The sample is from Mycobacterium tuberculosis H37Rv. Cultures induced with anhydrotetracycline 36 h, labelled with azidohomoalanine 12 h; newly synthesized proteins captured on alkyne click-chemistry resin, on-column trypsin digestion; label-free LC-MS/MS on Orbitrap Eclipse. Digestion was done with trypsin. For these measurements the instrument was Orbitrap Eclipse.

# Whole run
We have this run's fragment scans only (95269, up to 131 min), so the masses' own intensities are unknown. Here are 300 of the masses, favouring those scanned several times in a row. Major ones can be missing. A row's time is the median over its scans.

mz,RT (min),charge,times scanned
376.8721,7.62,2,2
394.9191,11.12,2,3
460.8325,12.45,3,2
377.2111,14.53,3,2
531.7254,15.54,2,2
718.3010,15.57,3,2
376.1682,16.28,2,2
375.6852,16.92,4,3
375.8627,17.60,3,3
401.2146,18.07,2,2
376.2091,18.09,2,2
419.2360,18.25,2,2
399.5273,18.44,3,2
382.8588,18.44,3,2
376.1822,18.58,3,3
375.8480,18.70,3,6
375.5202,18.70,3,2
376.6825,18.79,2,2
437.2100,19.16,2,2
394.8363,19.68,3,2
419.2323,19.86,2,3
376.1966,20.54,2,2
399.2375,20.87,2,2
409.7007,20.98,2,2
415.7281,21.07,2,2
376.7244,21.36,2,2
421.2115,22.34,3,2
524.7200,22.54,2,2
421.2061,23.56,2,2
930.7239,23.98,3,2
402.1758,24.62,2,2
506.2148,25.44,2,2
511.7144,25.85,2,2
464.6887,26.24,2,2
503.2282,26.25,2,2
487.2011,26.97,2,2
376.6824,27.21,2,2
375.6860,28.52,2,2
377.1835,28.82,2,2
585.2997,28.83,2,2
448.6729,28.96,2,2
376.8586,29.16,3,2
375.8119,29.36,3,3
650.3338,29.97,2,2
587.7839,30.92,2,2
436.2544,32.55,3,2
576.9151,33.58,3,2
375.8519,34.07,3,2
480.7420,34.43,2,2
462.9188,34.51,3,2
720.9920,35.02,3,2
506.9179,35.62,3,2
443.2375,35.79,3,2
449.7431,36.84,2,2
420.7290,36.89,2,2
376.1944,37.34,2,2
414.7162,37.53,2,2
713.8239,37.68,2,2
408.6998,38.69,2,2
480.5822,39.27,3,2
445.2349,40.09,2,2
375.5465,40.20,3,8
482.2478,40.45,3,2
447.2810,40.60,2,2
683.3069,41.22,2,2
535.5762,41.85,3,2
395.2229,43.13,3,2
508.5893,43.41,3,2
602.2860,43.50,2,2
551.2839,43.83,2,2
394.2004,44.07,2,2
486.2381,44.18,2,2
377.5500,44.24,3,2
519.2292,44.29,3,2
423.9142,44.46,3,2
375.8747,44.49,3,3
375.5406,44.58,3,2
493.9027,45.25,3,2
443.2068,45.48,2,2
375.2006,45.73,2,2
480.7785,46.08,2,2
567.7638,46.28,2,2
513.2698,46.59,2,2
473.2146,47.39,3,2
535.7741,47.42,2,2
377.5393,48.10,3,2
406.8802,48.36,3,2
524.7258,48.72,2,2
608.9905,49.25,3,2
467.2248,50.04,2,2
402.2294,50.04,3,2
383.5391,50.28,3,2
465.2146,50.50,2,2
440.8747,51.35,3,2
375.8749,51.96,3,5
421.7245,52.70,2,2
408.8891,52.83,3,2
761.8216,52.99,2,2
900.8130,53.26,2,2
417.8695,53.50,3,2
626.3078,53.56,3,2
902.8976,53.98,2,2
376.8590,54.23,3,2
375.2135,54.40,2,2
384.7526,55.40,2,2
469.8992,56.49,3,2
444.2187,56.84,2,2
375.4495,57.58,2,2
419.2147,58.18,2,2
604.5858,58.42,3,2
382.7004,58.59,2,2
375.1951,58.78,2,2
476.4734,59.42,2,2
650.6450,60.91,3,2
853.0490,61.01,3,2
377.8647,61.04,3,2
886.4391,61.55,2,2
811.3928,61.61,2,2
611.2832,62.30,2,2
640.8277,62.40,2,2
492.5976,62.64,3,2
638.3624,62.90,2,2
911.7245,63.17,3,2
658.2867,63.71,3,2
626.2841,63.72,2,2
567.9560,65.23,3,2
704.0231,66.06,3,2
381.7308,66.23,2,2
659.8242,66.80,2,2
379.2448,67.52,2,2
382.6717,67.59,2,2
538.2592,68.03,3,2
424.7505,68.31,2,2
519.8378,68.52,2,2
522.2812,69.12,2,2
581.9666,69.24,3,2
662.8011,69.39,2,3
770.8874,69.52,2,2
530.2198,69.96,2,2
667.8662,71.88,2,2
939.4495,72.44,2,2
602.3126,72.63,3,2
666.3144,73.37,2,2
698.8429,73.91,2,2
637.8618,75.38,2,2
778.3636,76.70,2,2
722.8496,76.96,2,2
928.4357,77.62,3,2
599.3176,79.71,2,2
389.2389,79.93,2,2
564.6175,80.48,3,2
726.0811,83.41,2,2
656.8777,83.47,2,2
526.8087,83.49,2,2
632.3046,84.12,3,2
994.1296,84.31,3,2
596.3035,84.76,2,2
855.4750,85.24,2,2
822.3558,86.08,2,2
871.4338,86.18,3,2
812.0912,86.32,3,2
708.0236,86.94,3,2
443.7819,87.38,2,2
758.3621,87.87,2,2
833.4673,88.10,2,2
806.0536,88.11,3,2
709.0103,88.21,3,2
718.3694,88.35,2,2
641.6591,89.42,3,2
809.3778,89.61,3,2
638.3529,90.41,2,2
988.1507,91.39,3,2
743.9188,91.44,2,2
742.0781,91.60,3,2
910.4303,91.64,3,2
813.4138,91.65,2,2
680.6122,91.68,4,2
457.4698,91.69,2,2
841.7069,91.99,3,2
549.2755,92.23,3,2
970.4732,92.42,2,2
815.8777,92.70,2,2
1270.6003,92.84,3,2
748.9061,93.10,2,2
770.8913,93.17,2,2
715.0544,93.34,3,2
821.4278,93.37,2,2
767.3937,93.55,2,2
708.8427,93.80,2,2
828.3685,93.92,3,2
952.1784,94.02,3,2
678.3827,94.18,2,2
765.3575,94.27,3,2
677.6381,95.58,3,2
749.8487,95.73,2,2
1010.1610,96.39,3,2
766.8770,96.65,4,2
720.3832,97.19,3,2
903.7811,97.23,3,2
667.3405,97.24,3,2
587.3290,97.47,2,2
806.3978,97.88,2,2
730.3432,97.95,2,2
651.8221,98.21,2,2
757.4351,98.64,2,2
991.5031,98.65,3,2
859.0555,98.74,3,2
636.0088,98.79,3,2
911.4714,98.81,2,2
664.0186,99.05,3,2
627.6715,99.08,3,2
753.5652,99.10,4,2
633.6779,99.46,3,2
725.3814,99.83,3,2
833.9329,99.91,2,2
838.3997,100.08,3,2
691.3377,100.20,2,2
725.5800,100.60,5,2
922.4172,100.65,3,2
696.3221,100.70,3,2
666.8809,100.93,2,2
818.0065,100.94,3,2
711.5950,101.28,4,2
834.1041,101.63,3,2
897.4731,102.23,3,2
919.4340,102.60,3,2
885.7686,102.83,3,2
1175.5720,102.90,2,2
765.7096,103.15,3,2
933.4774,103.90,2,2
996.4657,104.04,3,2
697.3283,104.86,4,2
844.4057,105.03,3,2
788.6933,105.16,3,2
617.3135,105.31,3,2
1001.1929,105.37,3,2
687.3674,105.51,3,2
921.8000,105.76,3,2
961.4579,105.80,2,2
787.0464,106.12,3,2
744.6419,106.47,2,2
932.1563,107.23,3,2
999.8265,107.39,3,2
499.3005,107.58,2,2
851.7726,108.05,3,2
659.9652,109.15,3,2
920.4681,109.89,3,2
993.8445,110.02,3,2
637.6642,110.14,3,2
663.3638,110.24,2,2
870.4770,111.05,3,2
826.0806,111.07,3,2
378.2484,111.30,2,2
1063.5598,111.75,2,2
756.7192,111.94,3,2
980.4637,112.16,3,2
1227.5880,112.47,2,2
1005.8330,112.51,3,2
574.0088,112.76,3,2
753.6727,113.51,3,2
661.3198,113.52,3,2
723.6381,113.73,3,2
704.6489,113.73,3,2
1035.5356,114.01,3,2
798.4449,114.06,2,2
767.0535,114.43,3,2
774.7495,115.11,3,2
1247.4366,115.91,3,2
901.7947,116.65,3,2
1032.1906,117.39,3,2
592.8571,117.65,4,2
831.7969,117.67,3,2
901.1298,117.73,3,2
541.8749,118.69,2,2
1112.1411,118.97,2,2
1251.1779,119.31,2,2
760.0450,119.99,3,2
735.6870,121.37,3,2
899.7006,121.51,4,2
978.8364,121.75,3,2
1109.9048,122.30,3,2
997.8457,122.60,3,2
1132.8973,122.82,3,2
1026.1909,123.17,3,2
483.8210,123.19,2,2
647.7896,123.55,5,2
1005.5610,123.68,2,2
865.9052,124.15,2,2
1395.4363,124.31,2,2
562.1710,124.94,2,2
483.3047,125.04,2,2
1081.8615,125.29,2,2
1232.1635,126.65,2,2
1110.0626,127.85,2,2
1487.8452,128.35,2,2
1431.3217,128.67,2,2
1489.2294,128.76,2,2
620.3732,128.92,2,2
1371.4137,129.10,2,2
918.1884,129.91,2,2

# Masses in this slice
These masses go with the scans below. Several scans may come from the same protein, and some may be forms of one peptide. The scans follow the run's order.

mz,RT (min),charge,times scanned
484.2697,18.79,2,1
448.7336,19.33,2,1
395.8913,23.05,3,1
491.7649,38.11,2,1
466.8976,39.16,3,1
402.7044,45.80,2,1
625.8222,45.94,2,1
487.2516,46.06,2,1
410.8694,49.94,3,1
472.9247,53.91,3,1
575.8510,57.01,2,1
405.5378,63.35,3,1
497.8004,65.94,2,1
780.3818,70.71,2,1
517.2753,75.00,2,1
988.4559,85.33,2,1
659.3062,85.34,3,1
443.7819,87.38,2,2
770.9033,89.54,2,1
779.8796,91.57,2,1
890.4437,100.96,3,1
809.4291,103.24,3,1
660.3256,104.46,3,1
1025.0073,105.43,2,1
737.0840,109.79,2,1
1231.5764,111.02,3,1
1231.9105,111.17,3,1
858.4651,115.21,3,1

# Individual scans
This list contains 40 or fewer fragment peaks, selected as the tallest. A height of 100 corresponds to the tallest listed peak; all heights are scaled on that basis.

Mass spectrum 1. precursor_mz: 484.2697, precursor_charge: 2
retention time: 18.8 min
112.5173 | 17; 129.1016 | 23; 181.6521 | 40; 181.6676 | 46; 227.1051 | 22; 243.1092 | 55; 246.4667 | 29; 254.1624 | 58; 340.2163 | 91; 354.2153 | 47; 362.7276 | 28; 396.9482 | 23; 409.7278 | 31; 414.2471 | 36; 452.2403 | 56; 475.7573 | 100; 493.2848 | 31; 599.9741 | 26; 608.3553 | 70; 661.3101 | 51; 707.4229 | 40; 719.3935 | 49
Ranking:
#1 RPKPEVQGG: 45%
Protein: Phenolphthiocerol/phthiocerol polyketide synthase subunit D (ppsD, P9WQE3), if the peptide is right
Matched peaks: 243.1092: y(3)-H2O | 254.1624: b(2) | 354.2153: b(6)++ | 409.7278: b(7)-NH3++ | 475.7573: prec-NH3++ | 608.3553: b(5) | 707.4229: b(6)

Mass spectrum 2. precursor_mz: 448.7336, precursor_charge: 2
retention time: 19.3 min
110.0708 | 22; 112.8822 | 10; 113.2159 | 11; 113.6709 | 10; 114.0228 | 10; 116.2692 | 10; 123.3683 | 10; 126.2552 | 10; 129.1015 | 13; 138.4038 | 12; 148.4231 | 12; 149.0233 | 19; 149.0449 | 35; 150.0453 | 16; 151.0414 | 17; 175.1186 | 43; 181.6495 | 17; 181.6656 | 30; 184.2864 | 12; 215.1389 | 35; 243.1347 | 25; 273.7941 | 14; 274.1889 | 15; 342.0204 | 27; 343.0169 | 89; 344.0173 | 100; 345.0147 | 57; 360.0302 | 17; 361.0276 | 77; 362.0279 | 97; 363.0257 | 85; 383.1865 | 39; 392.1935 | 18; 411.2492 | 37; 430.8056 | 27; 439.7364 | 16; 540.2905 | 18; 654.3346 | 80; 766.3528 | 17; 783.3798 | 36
Ranking:
#1 LENEHVR: 99%
Protein: HTH-type transcriptional regulator KmtR (kmtR, O53838)
Matched peaks: 110.0708: imm H | 175.1186: y(1) | 215.1389: a(2) | 243.1347: b(2) | 274.1889: y(2) | 383.1865: y(6)-H2O++ | 392.1935: y(6)++ | 411.2492: y(3) | 540.2905: y(4) | 654.3346: y(5) | 766.3528: y(6)-NH3 | 783.3798: y(6)

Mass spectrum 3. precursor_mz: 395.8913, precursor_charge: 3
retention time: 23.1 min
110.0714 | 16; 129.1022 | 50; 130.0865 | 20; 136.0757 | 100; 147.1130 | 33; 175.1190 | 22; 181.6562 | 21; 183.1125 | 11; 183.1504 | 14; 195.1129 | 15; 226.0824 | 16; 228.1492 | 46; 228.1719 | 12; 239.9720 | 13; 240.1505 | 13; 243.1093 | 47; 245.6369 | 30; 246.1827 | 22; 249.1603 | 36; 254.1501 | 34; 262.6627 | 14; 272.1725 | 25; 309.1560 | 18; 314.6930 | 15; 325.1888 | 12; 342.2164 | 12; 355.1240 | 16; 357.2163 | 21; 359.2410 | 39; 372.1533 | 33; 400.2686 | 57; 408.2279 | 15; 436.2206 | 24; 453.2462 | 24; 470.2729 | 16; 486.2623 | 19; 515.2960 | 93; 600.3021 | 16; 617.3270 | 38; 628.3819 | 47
Ranking:
#1 KVNQVNQEVK: 99%
Protein: Probable respiratory nitrate reductase (Beta chain) NarH (narH, O06560)
Matched peaks: 129.1022: y(1)-H2O | 130.0865: y(1)-NH3 | 147.1130: y(1) | 228.1719: b(2) | 246.1827: y(2) | 325.1888: b(3)-NH3 | 342.2164: b(3) | 357.2163: y(3)-H2O | 372.1533: int. NQE | 453.2462: b(4)-NH3 | 470.2729: b(4) | 486.2623: y(4)-NH3 | 600.3021: y(5)-NH3 | 617.3270: y(5)

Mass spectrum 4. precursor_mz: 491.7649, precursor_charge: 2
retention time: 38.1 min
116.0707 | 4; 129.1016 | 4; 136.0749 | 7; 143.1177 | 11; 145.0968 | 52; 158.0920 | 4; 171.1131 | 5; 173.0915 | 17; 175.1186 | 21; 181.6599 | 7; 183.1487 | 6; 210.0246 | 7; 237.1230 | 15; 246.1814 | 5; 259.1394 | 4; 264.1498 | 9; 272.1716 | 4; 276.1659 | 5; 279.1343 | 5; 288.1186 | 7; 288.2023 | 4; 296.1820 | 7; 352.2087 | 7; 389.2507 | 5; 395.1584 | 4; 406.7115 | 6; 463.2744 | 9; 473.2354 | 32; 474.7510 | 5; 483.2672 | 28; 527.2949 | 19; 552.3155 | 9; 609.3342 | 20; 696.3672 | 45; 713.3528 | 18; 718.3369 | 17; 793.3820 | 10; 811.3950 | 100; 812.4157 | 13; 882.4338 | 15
Ranking:
#1 AVVGTWHGR: 60%
Protein: Phenolphthiocerol/phthiocerol polyketide synthase subunit D (ppsD, P9WQE3), if the peptide is right
Matched peaks: 143.1177: a(2) | 158.0920: y(1)-NH3 | 171.1131: b(2) | 175.1186: y(1) | 406.7115: y(7)++ | 713.3528: y(6) | 812.4157: y(7)
Looks chimeric with: TADSGYLTR (2+), giving 173.0915: b(2) | 276.1659: y(2) | 288.1186: b(3) | 389.2507: y(3) | 552.3155: y(4) | 609.3342: y(5) | 696.3672: y(6) | 811.3950: y(7) | 882.4338: y(8)

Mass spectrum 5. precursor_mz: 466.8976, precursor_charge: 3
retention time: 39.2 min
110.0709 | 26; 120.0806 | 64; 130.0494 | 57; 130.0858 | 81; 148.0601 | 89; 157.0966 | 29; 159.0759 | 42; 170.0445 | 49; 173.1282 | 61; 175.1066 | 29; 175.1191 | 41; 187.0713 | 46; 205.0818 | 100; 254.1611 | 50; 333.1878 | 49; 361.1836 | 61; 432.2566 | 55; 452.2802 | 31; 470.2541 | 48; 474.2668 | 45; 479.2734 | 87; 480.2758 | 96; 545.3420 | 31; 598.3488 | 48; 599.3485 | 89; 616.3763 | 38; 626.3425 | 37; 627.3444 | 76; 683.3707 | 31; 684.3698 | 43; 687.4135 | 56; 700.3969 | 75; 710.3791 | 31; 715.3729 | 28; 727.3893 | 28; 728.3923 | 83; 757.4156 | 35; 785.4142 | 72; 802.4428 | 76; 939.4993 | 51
Ranking:
#1 TTPC[Carbamidomethyl]HDAALVSAR: 99%
Protein: Cation-transporting P-type ATPase B (ctpB, P9WPT9)
Matched peaks: 110.0709: imm H | 175.1066: a(2) | 175.1191: y(1) | 333.1878: y(3) | 432.2566: y(4) | 470.2541: y(9)++ | 545.3420: y(5) | 599.3485: y(6)-NH3 | 616.3763: y(6) | 687.4135: y(7) | 785.4142: y(8)-NH3 | 802.4428: y(8) | 939.4993: y(9)

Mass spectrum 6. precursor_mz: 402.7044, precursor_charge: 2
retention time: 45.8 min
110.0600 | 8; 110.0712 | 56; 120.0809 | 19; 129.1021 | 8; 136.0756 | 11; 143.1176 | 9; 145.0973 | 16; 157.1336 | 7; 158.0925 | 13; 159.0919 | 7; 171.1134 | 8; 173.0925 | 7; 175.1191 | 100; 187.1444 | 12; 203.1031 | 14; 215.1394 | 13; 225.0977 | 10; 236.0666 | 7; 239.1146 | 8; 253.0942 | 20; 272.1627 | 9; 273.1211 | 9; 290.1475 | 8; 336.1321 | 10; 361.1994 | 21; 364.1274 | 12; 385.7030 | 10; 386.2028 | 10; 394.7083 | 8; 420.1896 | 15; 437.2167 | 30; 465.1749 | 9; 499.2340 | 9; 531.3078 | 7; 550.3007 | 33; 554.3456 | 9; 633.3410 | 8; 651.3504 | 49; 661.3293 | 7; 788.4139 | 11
Ranking:
#1 EGSGIWR: 95%
Protein: Cation-transporting P-type ATPase B (ctpB, P9WPT9)
Matched peaks: 158.0925: y(1)-NH3 | 159.0919: imm W | 175.1191: y(1) | 361.1994: y(2) | 531.3078: y(4)

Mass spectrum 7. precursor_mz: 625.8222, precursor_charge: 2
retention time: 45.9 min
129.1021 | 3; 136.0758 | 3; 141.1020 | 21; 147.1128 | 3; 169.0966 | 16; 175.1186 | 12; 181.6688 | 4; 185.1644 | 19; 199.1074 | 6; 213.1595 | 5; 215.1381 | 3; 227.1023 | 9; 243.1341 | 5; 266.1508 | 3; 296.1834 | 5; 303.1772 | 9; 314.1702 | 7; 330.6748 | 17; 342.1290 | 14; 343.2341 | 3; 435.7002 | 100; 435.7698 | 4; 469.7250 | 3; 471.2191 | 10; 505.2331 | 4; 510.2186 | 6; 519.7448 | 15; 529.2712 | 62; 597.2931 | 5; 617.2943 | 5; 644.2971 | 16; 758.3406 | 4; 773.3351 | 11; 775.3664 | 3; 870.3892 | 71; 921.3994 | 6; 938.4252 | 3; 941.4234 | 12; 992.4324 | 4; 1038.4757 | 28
Ranking:
#1 LVPAPEDPEQR: 99%
Protein: Bifunctional F420 biosynthesis protein FbiB (fbiB, P9WP79)
Matched peaks: 141.1020: int. PA-CO | 169.0966: int. PA | 175.1186: y(1) | 185.1644: a(2) | 199.1074: int. PE-CO | 213.1595: b(2) | 227.1023: int. PE | 266.1508: int. PAP | 303.1772: y(2) | 342.1290: int. PED | 435.7002: y(7)++ | 471.2191: y(8)++ | 510.2186: int. PAPED | 519.7448: y(9)++ | 529.2712: y(4) | 644.2971: y(5) | 773.3351: y(6) | 870.3892: y(7) | 941.4234: y(8) | 1038.4757: y(9)

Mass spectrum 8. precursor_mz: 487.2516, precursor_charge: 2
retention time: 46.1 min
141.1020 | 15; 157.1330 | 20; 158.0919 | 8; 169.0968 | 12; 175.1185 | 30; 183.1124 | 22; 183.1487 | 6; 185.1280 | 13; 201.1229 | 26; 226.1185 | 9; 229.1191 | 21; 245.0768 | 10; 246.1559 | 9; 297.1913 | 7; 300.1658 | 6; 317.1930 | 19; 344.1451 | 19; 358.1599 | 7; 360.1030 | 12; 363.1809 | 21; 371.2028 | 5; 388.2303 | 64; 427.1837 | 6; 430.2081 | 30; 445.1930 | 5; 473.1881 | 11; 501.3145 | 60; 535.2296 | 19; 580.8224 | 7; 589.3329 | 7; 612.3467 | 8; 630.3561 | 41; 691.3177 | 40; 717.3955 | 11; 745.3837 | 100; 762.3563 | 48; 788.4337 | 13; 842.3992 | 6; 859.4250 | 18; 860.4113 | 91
Ranking:
#1 LDDELAAAR: 99%
Protein: Phenolphthiocerol/phthiocerol polyketide synthase subunit D (ppsD, P9WQE3)
Matched peaks: 157.1330: int. LA-CO | 158.0919: y(1)-NH3 | 175.1185: y(1) | 185.1280: int. LA | 201.1229: a(2) | 229.1191: b(2) | 245.0768: int. DE | 246.1559: y(2) | 300.1658: y(3)-NH3 | 317.1930: y(3) | 344.1451: b(3) | 358.1599: int. DEL | 360.1030: int. DDE | 371.2028: y(4)-NH3 | 388.2303: y(4) | 445.1930: a(4) | 473.1881: b(4) | 501.3145: y(5) | 612.3467: y(6)-H2O | 630.3561: y(6) | 745.3837: y(7) | 842.3992: y(8)-H2O | 860.4113: y(8)
Looks chimeric with: IPAGVGDGMR (2+), giving 363.1809: y(3) | 535.2296: y(5) | 691.3177: y(7) | 762.3563: y(8)

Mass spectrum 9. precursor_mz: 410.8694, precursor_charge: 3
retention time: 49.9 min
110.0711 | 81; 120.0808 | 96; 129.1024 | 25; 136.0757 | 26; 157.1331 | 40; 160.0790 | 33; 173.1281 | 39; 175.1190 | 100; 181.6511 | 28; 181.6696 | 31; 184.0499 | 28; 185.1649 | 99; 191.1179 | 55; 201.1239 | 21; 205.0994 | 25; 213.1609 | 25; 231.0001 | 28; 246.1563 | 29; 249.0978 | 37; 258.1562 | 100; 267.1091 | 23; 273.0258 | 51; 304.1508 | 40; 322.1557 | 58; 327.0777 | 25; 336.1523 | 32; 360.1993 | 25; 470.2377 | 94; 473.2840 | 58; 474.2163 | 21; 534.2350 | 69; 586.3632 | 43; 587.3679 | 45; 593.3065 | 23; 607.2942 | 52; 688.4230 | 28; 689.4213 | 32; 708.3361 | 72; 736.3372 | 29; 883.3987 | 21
Ranking:
#1 VLAFEHPDM[Oxidation]R: 99%
Protein: Phenolphthiocerol/phthiocerol polyketide synthase subunit D (ppsD, P9WQE3)
Matched peaks: 110.0711: imm H | 120.0808: imm F | 175.1190: y(1) | 185.1649: a(2) | 213.1609: b(2) | 258.1562: y(2)-CH4SO | 304.1508: y(5)-CH4SO++ | 322.1557: y(2) | 336.1523: y(5)++ | 470.2377: y(4)-CH4SO | 534.2350: y(4) | 607.2942: y(5)-CH4SO | 736.3372: y(6)-CH4SO

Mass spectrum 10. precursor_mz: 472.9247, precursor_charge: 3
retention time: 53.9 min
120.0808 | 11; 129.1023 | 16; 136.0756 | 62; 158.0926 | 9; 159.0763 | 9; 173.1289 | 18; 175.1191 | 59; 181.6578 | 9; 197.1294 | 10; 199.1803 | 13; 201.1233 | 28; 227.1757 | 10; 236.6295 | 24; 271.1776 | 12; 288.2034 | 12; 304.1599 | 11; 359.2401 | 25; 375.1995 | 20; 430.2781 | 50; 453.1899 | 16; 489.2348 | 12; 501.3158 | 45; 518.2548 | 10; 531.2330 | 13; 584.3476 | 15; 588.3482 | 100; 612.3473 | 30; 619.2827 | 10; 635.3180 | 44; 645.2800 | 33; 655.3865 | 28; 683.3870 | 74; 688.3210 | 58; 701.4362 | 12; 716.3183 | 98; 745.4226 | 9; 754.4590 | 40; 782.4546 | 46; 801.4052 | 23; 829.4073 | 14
Ranking:
#1 VRDLGAAVYPAER: 99%
Protein: RNA-binding protein (Rv1976c, O53977)
Matched peaks: 120.0808: b(2)-NH3++ | 136.0756: imm Y | 158.0926: y(1)-NH3 | 175.1191: y(1) | 236.6295: y(4)++ | 304.1599: y(2) | 375.1995: y(3) | 612.3473: b(6) | 635.3180: y(5) | 655.3865: a(7) | 683.3870: b(7) | 754.4590: a(8) | 782.4546: b(8)
Looks chimeric with: VRC[Carbamidomethyl]DGGALSAAALR (3+), giving 288.2034: y(2) | 359.2401: y(3) | 430.2781: y(4) | 501.3158: y(5) | 531.2330: b(4) | 588.3482: y(6) | 645.2800: b(6) | 701.4362: y(7) | 716.3183: b(7)

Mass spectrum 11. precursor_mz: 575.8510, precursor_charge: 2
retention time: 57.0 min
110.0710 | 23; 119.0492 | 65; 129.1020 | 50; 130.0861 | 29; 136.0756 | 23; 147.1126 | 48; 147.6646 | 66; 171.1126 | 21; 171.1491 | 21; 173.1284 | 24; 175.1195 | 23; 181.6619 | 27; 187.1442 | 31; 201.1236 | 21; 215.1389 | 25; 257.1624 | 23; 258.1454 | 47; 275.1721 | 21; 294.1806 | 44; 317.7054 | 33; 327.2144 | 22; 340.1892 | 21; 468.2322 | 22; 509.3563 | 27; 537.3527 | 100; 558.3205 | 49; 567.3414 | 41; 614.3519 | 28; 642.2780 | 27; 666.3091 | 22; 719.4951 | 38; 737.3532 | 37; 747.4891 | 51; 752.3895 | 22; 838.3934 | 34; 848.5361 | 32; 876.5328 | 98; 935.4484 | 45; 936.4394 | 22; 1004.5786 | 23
Ranking:
#1 RAVPLPLEQK: 99%
Protein: Phenolphthiocerol/phthiocerol polyketide synthase subunit D (ppsD, P9WQE3)
Matched peaks: 129.1020: y(1)-H2O | 130.0861: y(1)-NH3 | 147.1126: y(1) | 257.1624: y(2)-H2O | 258.1454: y(2)-NH3 | 275.1721: y(2) | 317.7054: b(6)++ | 327.2144: b(3) | 340.1892: int. PLE | 509.3563: a(5) | 537.3527: b(5) | 567.3414: prec-NH3++ | 614.3519: y(5) | 719.4951: a(7) | 747.4891: b(7) | 848.5361: a(8) | 876.5328: b(8)

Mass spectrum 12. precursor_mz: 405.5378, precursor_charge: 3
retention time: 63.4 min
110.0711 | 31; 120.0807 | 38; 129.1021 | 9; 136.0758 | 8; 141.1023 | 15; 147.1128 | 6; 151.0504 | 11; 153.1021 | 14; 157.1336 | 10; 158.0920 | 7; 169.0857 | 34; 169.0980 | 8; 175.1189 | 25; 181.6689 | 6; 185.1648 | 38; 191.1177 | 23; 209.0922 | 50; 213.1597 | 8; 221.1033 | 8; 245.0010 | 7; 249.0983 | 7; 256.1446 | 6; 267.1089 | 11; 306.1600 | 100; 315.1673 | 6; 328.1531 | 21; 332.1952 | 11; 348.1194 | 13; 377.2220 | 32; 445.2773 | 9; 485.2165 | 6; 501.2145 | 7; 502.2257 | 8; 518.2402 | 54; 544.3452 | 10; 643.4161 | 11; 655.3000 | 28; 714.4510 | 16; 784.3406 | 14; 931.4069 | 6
Against scan 9, this peptide measures about 15.99 Da lighter. Recurring here: scan 9's b(2) and y(1). Moved by the same mass, divided by the ion's charge: that scan's y(2) to 306.1600, y(4) to 518.2402, y(5)++ to 328.1531.
Ranking:
#1 VLAFEHPDMR: 99%
Protein: Phenolphthiocerol/phthiocerol polyketide synthase subunit D (ppsD, P9WQE3)
Matched peaks: 110.0711: imm H | 120.0807: imm F | 158.0920: y(1)-NH3 | 175.1189: y(1) | 185.1648: a(2) | 213.1597: b(2) | 249.0983: int. EH-H2O | 267.1089: int. EH | 306.1600: y(2) | 328.1531: y(5)++ | 332.1952: int. LAF | 485.2165: int. AFEH | 501.2145: y(4)-NH3 | 518.2402: y(4) | 655.3000: y(5) | 784.3406: y(6) | 931.4069: y(7)

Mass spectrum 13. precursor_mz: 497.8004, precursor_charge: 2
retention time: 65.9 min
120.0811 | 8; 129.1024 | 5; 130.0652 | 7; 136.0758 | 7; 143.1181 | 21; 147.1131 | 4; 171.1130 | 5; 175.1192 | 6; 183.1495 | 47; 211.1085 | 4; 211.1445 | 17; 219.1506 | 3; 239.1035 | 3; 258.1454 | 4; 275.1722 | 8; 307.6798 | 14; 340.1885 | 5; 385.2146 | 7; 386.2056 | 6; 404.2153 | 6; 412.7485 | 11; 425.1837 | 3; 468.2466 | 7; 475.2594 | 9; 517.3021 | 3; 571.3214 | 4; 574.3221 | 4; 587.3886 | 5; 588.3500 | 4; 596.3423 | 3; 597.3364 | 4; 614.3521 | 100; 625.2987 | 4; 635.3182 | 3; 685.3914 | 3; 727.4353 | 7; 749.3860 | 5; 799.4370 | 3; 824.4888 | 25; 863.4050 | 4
Against scan 11, this peptide measures about 156.10 Da lighter. Shared peaks include that scan's y(1), y(2) and y(5). Moved by the same mass: that scan's b(3) to 171.1130 (b(2) here).
Ranking:
#1 AVPLPLEQK: 99%
Protein: Phenolphthiocerol/phthiocerol polyketide synthase subunit D (ppsD, P9WQE3)
Matched peaks: 129.1024: y(1)-H2O | 143.1181: a(2) | 147.1131: y(1) | 171.1130: b(2) | 183.1495: int. PL-CO | 211.1445: int. PL | 258.1454: y(2)-NH3 | 275.1722: y(2) | 307.6798: y(5)++ | 340.1885: int. PLE | 386.2056: y(3)-H2O | 404.2153: y(3) | 412.7485: y(7)++ | 468.2466: int. PLEQ | 517.3021: y(4) | 596.3423: y(5)-H2O | 614.3521: y(5) | 727.4353: y(6) | 824.4888: y(7)

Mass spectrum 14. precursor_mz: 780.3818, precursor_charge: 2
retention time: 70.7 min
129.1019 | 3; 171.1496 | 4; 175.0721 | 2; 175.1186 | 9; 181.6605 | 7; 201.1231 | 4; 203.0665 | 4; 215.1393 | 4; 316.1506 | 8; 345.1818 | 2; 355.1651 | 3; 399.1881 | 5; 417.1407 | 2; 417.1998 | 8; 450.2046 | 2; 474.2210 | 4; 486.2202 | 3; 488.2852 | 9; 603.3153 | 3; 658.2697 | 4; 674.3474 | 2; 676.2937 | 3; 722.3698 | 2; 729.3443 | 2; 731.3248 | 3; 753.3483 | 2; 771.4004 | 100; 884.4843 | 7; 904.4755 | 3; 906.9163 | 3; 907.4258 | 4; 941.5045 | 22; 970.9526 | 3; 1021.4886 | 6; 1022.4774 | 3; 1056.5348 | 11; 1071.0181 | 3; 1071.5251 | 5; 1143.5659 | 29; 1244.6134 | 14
Ranking:
#1 SDLTSDGLPADAIER: 99%
Protein: Bifunctional F420 biosynthesis protein FbiB (fbiB, P9WP79)
Matched peaks: 175.0721: a(2) | 175.1186: y(1) | 203.0665: b(2) | 215.1393: int. LT | 316.1506: b(3) | 399.1881: b(4)-H2O | 417.1998: b(4) | 486.2202: b(5)-H2O | 488.2852: y(4) | 603.3153: y(5) | 658.2697: b(7)-H2O | 674.3474: y(6) | 771.4004: y(7) | 884.4843: y(8) | 941.5045: y(9) | 1056.5348: y(10) | 1143.5659: y(11) | 1244.6134: y(12)

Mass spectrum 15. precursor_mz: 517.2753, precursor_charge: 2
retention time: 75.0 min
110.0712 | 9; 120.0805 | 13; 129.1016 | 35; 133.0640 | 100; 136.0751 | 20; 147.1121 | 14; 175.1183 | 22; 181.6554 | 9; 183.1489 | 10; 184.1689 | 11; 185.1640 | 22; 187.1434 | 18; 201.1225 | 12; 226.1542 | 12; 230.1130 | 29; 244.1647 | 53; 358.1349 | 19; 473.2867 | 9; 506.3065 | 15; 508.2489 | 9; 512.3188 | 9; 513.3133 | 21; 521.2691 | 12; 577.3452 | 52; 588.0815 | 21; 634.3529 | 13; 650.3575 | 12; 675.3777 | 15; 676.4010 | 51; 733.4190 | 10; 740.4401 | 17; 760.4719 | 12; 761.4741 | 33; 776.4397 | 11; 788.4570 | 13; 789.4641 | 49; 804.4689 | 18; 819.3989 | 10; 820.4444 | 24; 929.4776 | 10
Ranking:
#1 NDQVAALFR: 99%
Protein: Argininosuccinate lyase (argH, P9WPY7)
Matched peaks: 120.0805: imm F | 175.1183: y(1) | 358.1349: b(3) | 506.3065: y(4) | 577.3452: y(5) | 804.4689: y(7)

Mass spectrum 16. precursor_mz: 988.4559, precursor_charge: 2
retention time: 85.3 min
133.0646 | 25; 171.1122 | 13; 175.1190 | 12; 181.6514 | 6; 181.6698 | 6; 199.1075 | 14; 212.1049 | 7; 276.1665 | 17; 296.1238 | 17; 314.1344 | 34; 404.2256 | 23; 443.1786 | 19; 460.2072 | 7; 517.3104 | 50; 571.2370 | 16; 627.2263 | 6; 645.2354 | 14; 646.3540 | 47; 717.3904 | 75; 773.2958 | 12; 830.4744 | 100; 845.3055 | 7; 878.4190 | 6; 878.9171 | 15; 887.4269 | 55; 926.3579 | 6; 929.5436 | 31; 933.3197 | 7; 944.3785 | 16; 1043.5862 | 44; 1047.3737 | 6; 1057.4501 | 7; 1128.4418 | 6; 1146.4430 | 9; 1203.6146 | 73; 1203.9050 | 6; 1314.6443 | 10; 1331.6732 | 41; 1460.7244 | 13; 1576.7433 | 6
Ranking:
#1 SDPTDEQC[Carbamidomethyl]NVLAELQTR: 99%
Protein: Phenolphthiocerol/phthiocerol polyketide synthase subunit D (ppsD, P9WQE3)
Matched peaks: 171.1122: int. PT-CO | 175.1190: y(1) | 199.1075: int. PT | 276.1665: y(2) | 296.1238: int. DPT-H2O | 314.1344: int. DPT | 404.2256: y(3) | 443.1786: int. PTDE | 517.3104: y(4) | 571.2370: int. PTDEQ | 627.2263: b(6)-H2O | 645.2354: b(6) | 646.3540: y(5) | 717.3904: y(6) | 773.2958: b(7) | 830.4744: y(7) | 878.4190: y(15)-H2O++ | 878.9171: y(15)-NH3++ | 887.4269: y(15)++ | 929.5436: y(8) | 933.3197: b(8) | 1043.5862: y(9) | 1047.3737: b(9) | 1146.4430: b(10) | 1203.6146: y(10) | 1314.6443: y(11)-NH3 | 1331.6732: y(11) | 1460.7244: y(12)

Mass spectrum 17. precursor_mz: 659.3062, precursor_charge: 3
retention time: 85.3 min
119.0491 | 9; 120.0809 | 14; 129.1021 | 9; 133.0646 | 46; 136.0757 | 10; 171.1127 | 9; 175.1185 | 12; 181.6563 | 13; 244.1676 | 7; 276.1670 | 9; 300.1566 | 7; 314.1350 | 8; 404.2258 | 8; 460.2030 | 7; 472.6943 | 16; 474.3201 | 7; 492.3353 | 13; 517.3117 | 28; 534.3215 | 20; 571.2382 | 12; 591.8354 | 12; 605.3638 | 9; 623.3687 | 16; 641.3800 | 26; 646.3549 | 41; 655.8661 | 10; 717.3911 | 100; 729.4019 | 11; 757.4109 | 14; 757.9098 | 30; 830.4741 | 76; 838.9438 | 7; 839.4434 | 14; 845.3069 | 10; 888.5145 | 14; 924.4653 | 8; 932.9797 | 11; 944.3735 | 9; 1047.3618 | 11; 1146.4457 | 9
Same neutral mass as scan 16, in a different charge state and at about the same time. Recurring here: that scan's b(10), y(1), y(2), y(3), y(4), y(5), y(6) and y(7).
Ranking:
#1 SDPTDEQC[Carbamidomethyl]NVLAELQTR: 99%
Protein: Phenolphthiocerol/phthiocerol polyketide synthase subunit D (ppsD, P9WQE3)
Matched peaks: 175.1185: y(1) | 276.1670: y(2) | 314.1350: int. DPT | 404.2258: y(3) | 517.3117: y(4) | 571.2382: int. PTDEQ | 646.3549: y(5) | 717.3911: y(6) | 830.4741: y(7) | 1047.3618: b(9) | 1146.4457: b(10)

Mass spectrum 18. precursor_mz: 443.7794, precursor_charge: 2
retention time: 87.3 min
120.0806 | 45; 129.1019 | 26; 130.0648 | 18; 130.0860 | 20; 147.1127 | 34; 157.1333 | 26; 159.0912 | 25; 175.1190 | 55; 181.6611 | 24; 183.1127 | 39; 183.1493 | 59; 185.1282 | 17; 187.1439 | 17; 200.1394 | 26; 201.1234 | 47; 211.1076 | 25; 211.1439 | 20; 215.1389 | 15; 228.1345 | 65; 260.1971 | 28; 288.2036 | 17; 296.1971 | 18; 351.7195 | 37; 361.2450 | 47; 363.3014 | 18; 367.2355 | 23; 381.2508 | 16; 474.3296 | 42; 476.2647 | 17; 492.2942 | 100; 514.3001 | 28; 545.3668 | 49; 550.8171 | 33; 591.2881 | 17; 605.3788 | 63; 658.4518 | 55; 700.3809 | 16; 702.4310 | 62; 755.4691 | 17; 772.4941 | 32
Ranking:
#1 LAPLAFVR: 98%
Protein: Uncharacterized protein Rv0493c (Rv0493c, P9WKU7)
Matched peaks: 120.0806: imm F | 157.1333: a(2) | 175.1190: y(1) | 185.1282: b(2) | 351.7195: y(6)++ | 492.2942: y(4) | 605.3788: y(5) | 702.4310: y(6)
Looks chimeric with: LNLALTLK (2+), giving 147.1127: y(1) | 228.1345: b(2) | 260.1971: y(2) | 361.2450: y(3) | 474.3296: y(4) | 545.3668: y(5) | 658.4518: y(6) | 772.4941: y(7)

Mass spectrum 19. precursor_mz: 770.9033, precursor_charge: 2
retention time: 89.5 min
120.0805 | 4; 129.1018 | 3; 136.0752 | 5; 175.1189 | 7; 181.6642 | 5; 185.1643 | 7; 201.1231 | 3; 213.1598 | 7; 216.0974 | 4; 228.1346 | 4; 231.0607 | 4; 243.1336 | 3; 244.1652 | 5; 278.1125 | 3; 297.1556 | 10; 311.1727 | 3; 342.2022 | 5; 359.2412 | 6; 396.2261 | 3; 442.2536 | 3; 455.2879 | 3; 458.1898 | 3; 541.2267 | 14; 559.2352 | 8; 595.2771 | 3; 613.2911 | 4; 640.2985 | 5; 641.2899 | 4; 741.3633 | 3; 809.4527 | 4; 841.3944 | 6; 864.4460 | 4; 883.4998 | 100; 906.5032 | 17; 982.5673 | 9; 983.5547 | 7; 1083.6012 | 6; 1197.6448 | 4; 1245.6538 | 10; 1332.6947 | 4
Ranking:
#1 DDLNTVPQALDLAR: 99%
Protein: Cation-transporting P-type ATPase B (ctpB, P9WPT9)
Matched peaks: 175.1189: y(1) | 201.1231: int. TV | 216.0974: int. NT | 228.1346: int. LN | 231.0607: b(2) | 297.1556: int. PQA | 359.2412: y(3) | 396.2261: int. VPQA | 442.2536: y(8)++ | 458.1898: b(4) | 541.2267: b(5)-H2O | 559.2352: b(5) | 640.2985: b(6)-H2O | 883.4998: y(8) | 982.5673: y(9)
Looks chimeric with: VLELMPAQVSPNQPPETVHVK (3+), giving 213.1598: b(2) | 342.2022: b(3) | 455.2879: b(4) | 809.4527: y(7) | 906.5032: y(8) | 1245.6538: y(11) | 1332.6947: y(12)

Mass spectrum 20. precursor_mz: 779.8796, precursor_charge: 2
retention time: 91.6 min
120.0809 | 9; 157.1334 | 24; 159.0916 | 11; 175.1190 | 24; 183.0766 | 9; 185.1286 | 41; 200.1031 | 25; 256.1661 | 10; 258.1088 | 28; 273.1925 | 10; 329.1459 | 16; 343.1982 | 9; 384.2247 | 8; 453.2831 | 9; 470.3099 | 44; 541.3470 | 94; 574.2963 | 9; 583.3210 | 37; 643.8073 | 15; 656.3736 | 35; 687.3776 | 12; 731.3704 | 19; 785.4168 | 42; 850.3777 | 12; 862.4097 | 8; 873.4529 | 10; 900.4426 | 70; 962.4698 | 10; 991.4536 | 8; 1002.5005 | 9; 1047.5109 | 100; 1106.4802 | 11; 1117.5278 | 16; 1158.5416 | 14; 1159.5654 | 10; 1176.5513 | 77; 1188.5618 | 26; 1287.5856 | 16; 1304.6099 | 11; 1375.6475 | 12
Ranking:
#1 AEGIADEWIEAAQR: 99%
Protein: Probable respiratory nitrate reductase (Beta chain) NarH (narH, O06560)
Matched peaks: 159.0916: imm W | 175.1190: y(1) | 183.0766: b(2)-H2O | 258.1088: b(3) | 574.2963: y(5) | 687.3776: y(6) | 873.4529: y(7) | 1002.5005: y(8) | 1117.5278: y(9) | 1188.5618: y(10)

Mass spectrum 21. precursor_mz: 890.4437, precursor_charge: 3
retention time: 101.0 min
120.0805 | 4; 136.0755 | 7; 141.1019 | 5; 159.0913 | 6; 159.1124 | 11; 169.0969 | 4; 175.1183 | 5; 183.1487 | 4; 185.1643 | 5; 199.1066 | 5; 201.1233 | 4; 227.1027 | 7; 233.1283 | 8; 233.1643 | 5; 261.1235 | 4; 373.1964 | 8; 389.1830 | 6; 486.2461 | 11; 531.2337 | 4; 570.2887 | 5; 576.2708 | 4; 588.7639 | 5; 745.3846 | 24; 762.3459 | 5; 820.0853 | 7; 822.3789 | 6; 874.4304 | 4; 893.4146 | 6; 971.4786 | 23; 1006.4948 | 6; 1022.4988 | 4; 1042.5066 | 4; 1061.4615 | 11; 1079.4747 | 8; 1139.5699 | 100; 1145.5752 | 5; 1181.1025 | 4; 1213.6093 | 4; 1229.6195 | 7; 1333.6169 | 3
Ranking:
#1 IFDAEWTESPIAAVPAPEPAAETTR: 90%
Protein: Phenolphthiocerol/phthiocerol polyketide synthase subunit D (ppsD, P9WQE3)
Matched peaks: 120.0805: imm F | 141.1019: int. PA-CO | 159.0913: imm W | 169.0969: int. PA | 175.1183: y(1) | 199.1066: int. PE-CO | 227.1027: int. PE | 233.1643: a(2) | 373.1964: y(7)++ | 486.2461: y(9)++ | 570.2887: y(11)++ | 576.2708: b(5) | 745.3846: y(7) | 762.3459: b(6) | 874.4304: y(8) | 971.4786: y(9) | 1042.5066: y(10) | 1061.4615: b(9)-H2O | 1079.4747: b(9) | 1139.5699: y(11)

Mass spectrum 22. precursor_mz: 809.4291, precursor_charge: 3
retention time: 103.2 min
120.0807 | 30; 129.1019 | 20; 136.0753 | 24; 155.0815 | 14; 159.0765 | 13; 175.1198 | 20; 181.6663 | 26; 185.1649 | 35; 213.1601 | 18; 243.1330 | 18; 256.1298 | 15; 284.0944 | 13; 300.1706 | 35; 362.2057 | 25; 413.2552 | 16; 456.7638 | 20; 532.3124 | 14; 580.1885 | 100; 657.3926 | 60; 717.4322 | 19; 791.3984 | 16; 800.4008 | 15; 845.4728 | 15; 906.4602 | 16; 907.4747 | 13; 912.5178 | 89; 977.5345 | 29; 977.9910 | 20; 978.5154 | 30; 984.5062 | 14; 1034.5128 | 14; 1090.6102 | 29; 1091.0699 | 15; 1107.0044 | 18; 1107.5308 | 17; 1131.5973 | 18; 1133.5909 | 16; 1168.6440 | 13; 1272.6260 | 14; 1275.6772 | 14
Ranking:
#1 LWLVTGGGLSVADDEPGTPAAASLK at M+1: 60%
Protein: Phenolphthiocerol/phthiocerol polyketide synthase subunit D (ppsD, P9WQE3), if the peptide is right
Matched peaks: 129.1019: y(1)-H2O | 256.1298: int. PGT | 300.1706: b(2) | 413.2552: b(3) | 456.7638: y(10)++ | 657.3926: y(7) | 912.5178: y(10)

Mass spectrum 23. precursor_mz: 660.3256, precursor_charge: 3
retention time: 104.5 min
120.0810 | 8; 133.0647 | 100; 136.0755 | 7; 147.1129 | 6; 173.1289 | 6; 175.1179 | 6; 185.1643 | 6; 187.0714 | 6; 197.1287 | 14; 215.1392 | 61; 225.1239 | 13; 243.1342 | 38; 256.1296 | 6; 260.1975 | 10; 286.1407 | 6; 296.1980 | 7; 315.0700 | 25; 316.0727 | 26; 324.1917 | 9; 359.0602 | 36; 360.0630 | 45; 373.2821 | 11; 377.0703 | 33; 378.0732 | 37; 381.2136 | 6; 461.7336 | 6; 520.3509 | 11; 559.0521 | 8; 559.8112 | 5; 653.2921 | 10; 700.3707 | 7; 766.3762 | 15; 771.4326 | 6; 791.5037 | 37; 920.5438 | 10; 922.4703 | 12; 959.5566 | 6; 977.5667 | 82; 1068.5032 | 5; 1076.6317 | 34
Ranking:
#1 STHFDWVLAPYDLTASR: 60%
Protein: Argininosuccinate lyase (argH, P9WPY7), if the peptide is right
Matched peaks: 120.0810: imm F | 136.0755: imm Y | 175.1179: y(1) | 461.7336: y(8)++ | 922.4703: y(8)
Looks chimeric with: ELVGEGTLFLLK (2+), giving 147.1129: y(1) | 243.1342: b(2) | 260.1975: y(2) | 373.2821: y(3) | 520.3509: y(4) | 791.5037: y(7) | 920.5438: y(8) | 977.5667: y(9) | 1076.6317: y(10)

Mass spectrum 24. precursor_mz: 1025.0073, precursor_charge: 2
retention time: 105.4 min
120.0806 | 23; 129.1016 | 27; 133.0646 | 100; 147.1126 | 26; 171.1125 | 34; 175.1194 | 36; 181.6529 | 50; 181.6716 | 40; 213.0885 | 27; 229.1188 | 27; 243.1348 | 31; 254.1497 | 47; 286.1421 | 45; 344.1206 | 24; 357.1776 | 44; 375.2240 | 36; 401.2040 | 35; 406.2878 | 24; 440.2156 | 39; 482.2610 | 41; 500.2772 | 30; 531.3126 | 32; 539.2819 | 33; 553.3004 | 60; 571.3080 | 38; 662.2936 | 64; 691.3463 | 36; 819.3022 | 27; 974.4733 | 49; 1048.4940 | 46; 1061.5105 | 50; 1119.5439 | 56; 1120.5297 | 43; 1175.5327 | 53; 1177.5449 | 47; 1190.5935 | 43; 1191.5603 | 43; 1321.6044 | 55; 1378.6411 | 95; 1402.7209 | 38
Ranking:
#1 VATIDAVGMAADELC[Carbamidomethyl]GVVEK at M+1: 99%
Protein: Cation-transporting P-type ATPase B (ctpB, P9WPT9)
Matched peaks: 129.1016: y(1)-H2O | 147.1126: y(1) | 171.1125: b(2) | 254.1497: b(3)-H2O | 286.1421: int. DAV | 375.2240: y(3) | 401.2040: int. ATID | 482.2610: b(5)-H2O | 500.2772: b(5) | 531.3126: y(5) | 553.3004: b(6)-H2O | 571.3080: b(6) | 691.3463: y(6) | 1048.4940: y(9) | 1119.5439: y(10) | 1190.5935: y(11) | 1321.6044: y(12) | 1378.6411: y(13)

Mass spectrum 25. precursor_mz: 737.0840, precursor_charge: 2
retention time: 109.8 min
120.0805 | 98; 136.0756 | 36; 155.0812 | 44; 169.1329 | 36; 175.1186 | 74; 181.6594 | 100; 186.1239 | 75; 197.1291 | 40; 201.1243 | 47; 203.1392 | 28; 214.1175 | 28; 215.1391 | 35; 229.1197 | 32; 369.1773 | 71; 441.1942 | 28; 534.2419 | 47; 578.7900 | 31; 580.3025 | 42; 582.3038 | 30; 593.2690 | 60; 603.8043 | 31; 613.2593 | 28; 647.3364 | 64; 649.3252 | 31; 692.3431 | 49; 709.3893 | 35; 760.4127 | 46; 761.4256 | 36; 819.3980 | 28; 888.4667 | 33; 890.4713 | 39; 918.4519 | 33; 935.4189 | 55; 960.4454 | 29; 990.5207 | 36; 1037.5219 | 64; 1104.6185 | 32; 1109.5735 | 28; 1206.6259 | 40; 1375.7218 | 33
Ranking: no reliable match

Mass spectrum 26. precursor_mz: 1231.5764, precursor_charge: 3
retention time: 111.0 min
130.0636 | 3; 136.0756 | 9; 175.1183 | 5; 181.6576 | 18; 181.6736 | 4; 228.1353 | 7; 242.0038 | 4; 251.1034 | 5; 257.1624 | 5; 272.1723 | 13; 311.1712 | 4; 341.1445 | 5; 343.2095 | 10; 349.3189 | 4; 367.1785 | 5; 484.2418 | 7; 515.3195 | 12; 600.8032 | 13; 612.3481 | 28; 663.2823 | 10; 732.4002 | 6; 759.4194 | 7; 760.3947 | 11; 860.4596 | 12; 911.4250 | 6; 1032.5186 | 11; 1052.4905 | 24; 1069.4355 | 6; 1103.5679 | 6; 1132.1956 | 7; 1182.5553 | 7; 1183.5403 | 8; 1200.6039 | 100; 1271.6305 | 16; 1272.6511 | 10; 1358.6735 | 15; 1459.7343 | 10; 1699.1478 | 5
Ranking:
#1 LPTIGDYYEPWTYDYENLTSAPAGDTFPTAAPR: 90%
Protein: Probable respiratory nitrate reductase (Beta chain) NarH (narH, O06560)
Matched peaks: 136.0756: imm Y | 175.1183: y(1) | 228.1353: int. NL | 272.1723: y(2) | 341.1445: int. PAGD | 343.2095: y(3) | 484.2418: int. PTIGD | 600.8032: y(12)++ | 612.3481: y(6) | 663.2823: int. PWTYD | 759.4194: y(7) | 760.3947: b(7) | 860.4596: y(8) | 1032.5186: y(10) | 1052.4905: b(9) | 1103.5679: y(11) | 1200.6039: y(12) | 1271.6305: y(13) | 1358.6735: y(14) | 1459.7343: y(15)

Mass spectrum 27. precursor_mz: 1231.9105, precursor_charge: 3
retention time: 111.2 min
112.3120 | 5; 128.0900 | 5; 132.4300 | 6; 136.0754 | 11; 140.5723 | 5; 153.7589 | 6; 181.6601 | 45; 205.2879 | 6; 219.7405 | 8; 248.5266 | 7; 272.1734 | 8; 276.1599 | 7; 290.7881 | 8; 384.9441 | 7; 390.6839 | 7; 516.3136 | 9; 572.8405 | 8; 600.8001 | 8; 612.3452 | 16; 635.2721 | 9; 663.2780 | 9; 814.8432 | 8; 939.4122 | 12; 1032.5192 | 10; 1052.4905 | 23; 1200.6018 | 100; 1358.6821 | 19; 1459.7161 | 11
Ranking:
#1 LPTIGDYYEPWTYDYENLTSAPAGDTFPTAAPR at M+1: 60%
Protein: Probable respiratory nitrate reductase (Beta chain) NarH (narH, O06560), if the peptide is right
Matched peaks: 136.0754: imm Y | 272.1734: y(2) | 600.8001: y(12)++ | 612.3452: y(6) | 663.2780: int. PWTYD | 1032.5192: y(10) | 1052.4905: b(9) | 1200.6018: y(12) | 1358.6821: y(14) | 1459.7161: y(15)

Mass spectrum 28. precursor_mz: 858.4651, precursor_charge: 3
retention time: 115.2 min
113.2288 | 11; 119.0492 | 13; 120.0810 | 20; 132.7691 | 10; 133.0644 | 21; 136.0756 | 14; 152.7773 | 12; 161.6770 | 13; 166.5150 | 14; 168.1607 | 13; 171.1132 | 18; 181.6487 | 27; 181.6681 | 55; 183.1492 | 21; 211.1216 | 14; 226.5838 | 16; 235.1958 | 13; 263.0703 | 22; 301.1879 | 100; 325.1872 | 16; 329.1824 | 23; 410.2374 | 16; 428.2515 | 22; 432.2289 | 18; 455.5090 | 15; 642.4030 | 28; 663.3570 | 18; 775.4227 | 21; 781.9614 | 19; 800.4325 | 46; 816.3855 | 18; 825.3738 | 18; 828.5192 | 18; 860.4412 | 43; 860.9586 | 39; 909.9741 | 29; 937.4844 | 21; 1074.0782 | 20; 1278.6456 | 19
Ranking:
#1 VATGVLDVVGALAEQAAAHPSAIMPGK: 90%
Protein: Argininosuccinate lyase (argH, P9WPY7)
Matched peaks: 171.1132: b(2) | 301.1879: y(3) | 329.1824: b(4) | 410.2374: b(5)-H2O | 428.2515: b(5) | 432.2289: y(4) | 800.4325: y(8) | 860.4412: y(18)++ | 909.9741: y(19)++ | 937.4844: y(9) | 1278.6456: y(13)

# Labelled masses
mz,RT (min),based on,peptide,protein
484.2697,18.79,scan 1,RPKPEVQGG (only a guess),"ppsD, if the peptide is right"
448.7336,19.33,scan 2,LENEHVR,kmtR
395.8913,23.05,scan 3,KVNQVNQEVK,narH
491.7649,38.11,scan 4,AVVGTWHGR (uncertain),"ppsD, if the peptide is right"
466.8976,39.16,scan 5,TTPC[Carbamidomethyl]HDAALVSAR,ctpB
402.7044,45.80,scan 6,EGSGIWR,ctpB
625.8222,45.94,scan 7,LVPAPEDPEQR,fbiB
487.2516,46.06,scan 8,LDDELAAAR,ppsD
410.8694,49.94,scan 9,VLAFEHPDM[Oxidation]R,ppsD
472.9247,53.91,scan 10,VRDLGAAVYPAER,RNA-binding protein (O53977)
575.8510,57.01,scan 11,RAVPLPLEQK,ppsD
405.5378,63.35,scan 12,VLAFEHPDMR,ppsD
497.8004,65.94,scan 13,AVPLPLEQK,ppsD
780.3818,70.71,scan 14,SDLTSDGLPADAIER,fbiB
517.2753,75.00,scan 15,NDQVAALFR,argH
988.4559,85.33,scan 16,SDPTDEQC[Carbamidomethyl]NVLAELQTR,ppsD
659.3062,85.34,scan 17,SDPTDEQC[Carbamidomethyl]NVLAELQTR,ppsD
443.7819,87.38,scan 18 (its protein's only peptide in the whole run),LAPLAFVR,Rv0493c (rests on one peptide)
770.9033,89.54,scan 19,DDLNTVPQALDLAR,ctpB
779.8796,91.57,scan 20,AEGIADEWIEAAQR,narH
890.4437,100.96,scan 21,IFDAEWTESPIAAVPAPEPAAETTR,ppsD
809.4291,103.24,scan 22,LWLVTGGGLSVADDEPGTPAAASLK at M+1 (uncertain),"ppsD, if the peptide is right"
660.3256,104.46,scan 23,STHFDWVLAPYDLTASR (uncertain),"argH, if the peptide is right"
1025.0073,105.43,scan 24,VATIDAVGMAADELC[Carbamidomethyl]GVVEK at M+1,ctpB
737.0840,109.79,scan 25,unlabelled,-
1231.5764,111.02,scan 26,LPTIGDYYEPWTYDYENLTSAPAGDTFPTAAPR,narH
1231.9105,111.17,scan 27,LPTIGDYYEPWTYDYENLTSAPAGDTFPTAAPR at M+1 (uncertain),"narH, if the peptide is right"
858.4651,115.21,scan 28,VATGVLDVVGALAEQAAAHPSAIMPGK,argH

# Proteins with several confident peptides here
- Scans 3, 20 and 26: 3 peptides of Probable respiratory nitrate reductase (Beta chain) NarH (narH, O06560). These scans cover residues 94-126, 161-170 and 315-328 of its 558 residues. Scan 27 may belong here too.
- Scans 5, 6, 19 and 24: 4 peptides of Cation-transporting P-type ATPase B (ctpB, P9WPT9). These scans cover residues 53-72, 194-200, 536-548 and 681-694 of its 752 residues.
- Scans 7 and 14: 2 peptides of Bifunctional F420 biosynthesis protein FbiB (fbiB, P9WP79). These scans cover residues 60-70 and 319-333 of its 448 residues.
- Scans 8, 9, 11, 12, 13, 16, 17 and 21: 6 peptides of Phenolphthiocerol/phthiocerol polyketide synthase subunit D (ppsD, P9WQE3). These scans cover residues 1195-1229, 1306-1314, 1367-1376 and 1472-1488 of its 1827 residues. Scans 1, 4 and 22 may belong here too.
- Scans 15 and 28: 2 peptides of Argininosuccinate lyase (argH, P9WPY7). These scans cover residues 115-123 and 133-159 of its 470 residues. Scan 23 may belong here too.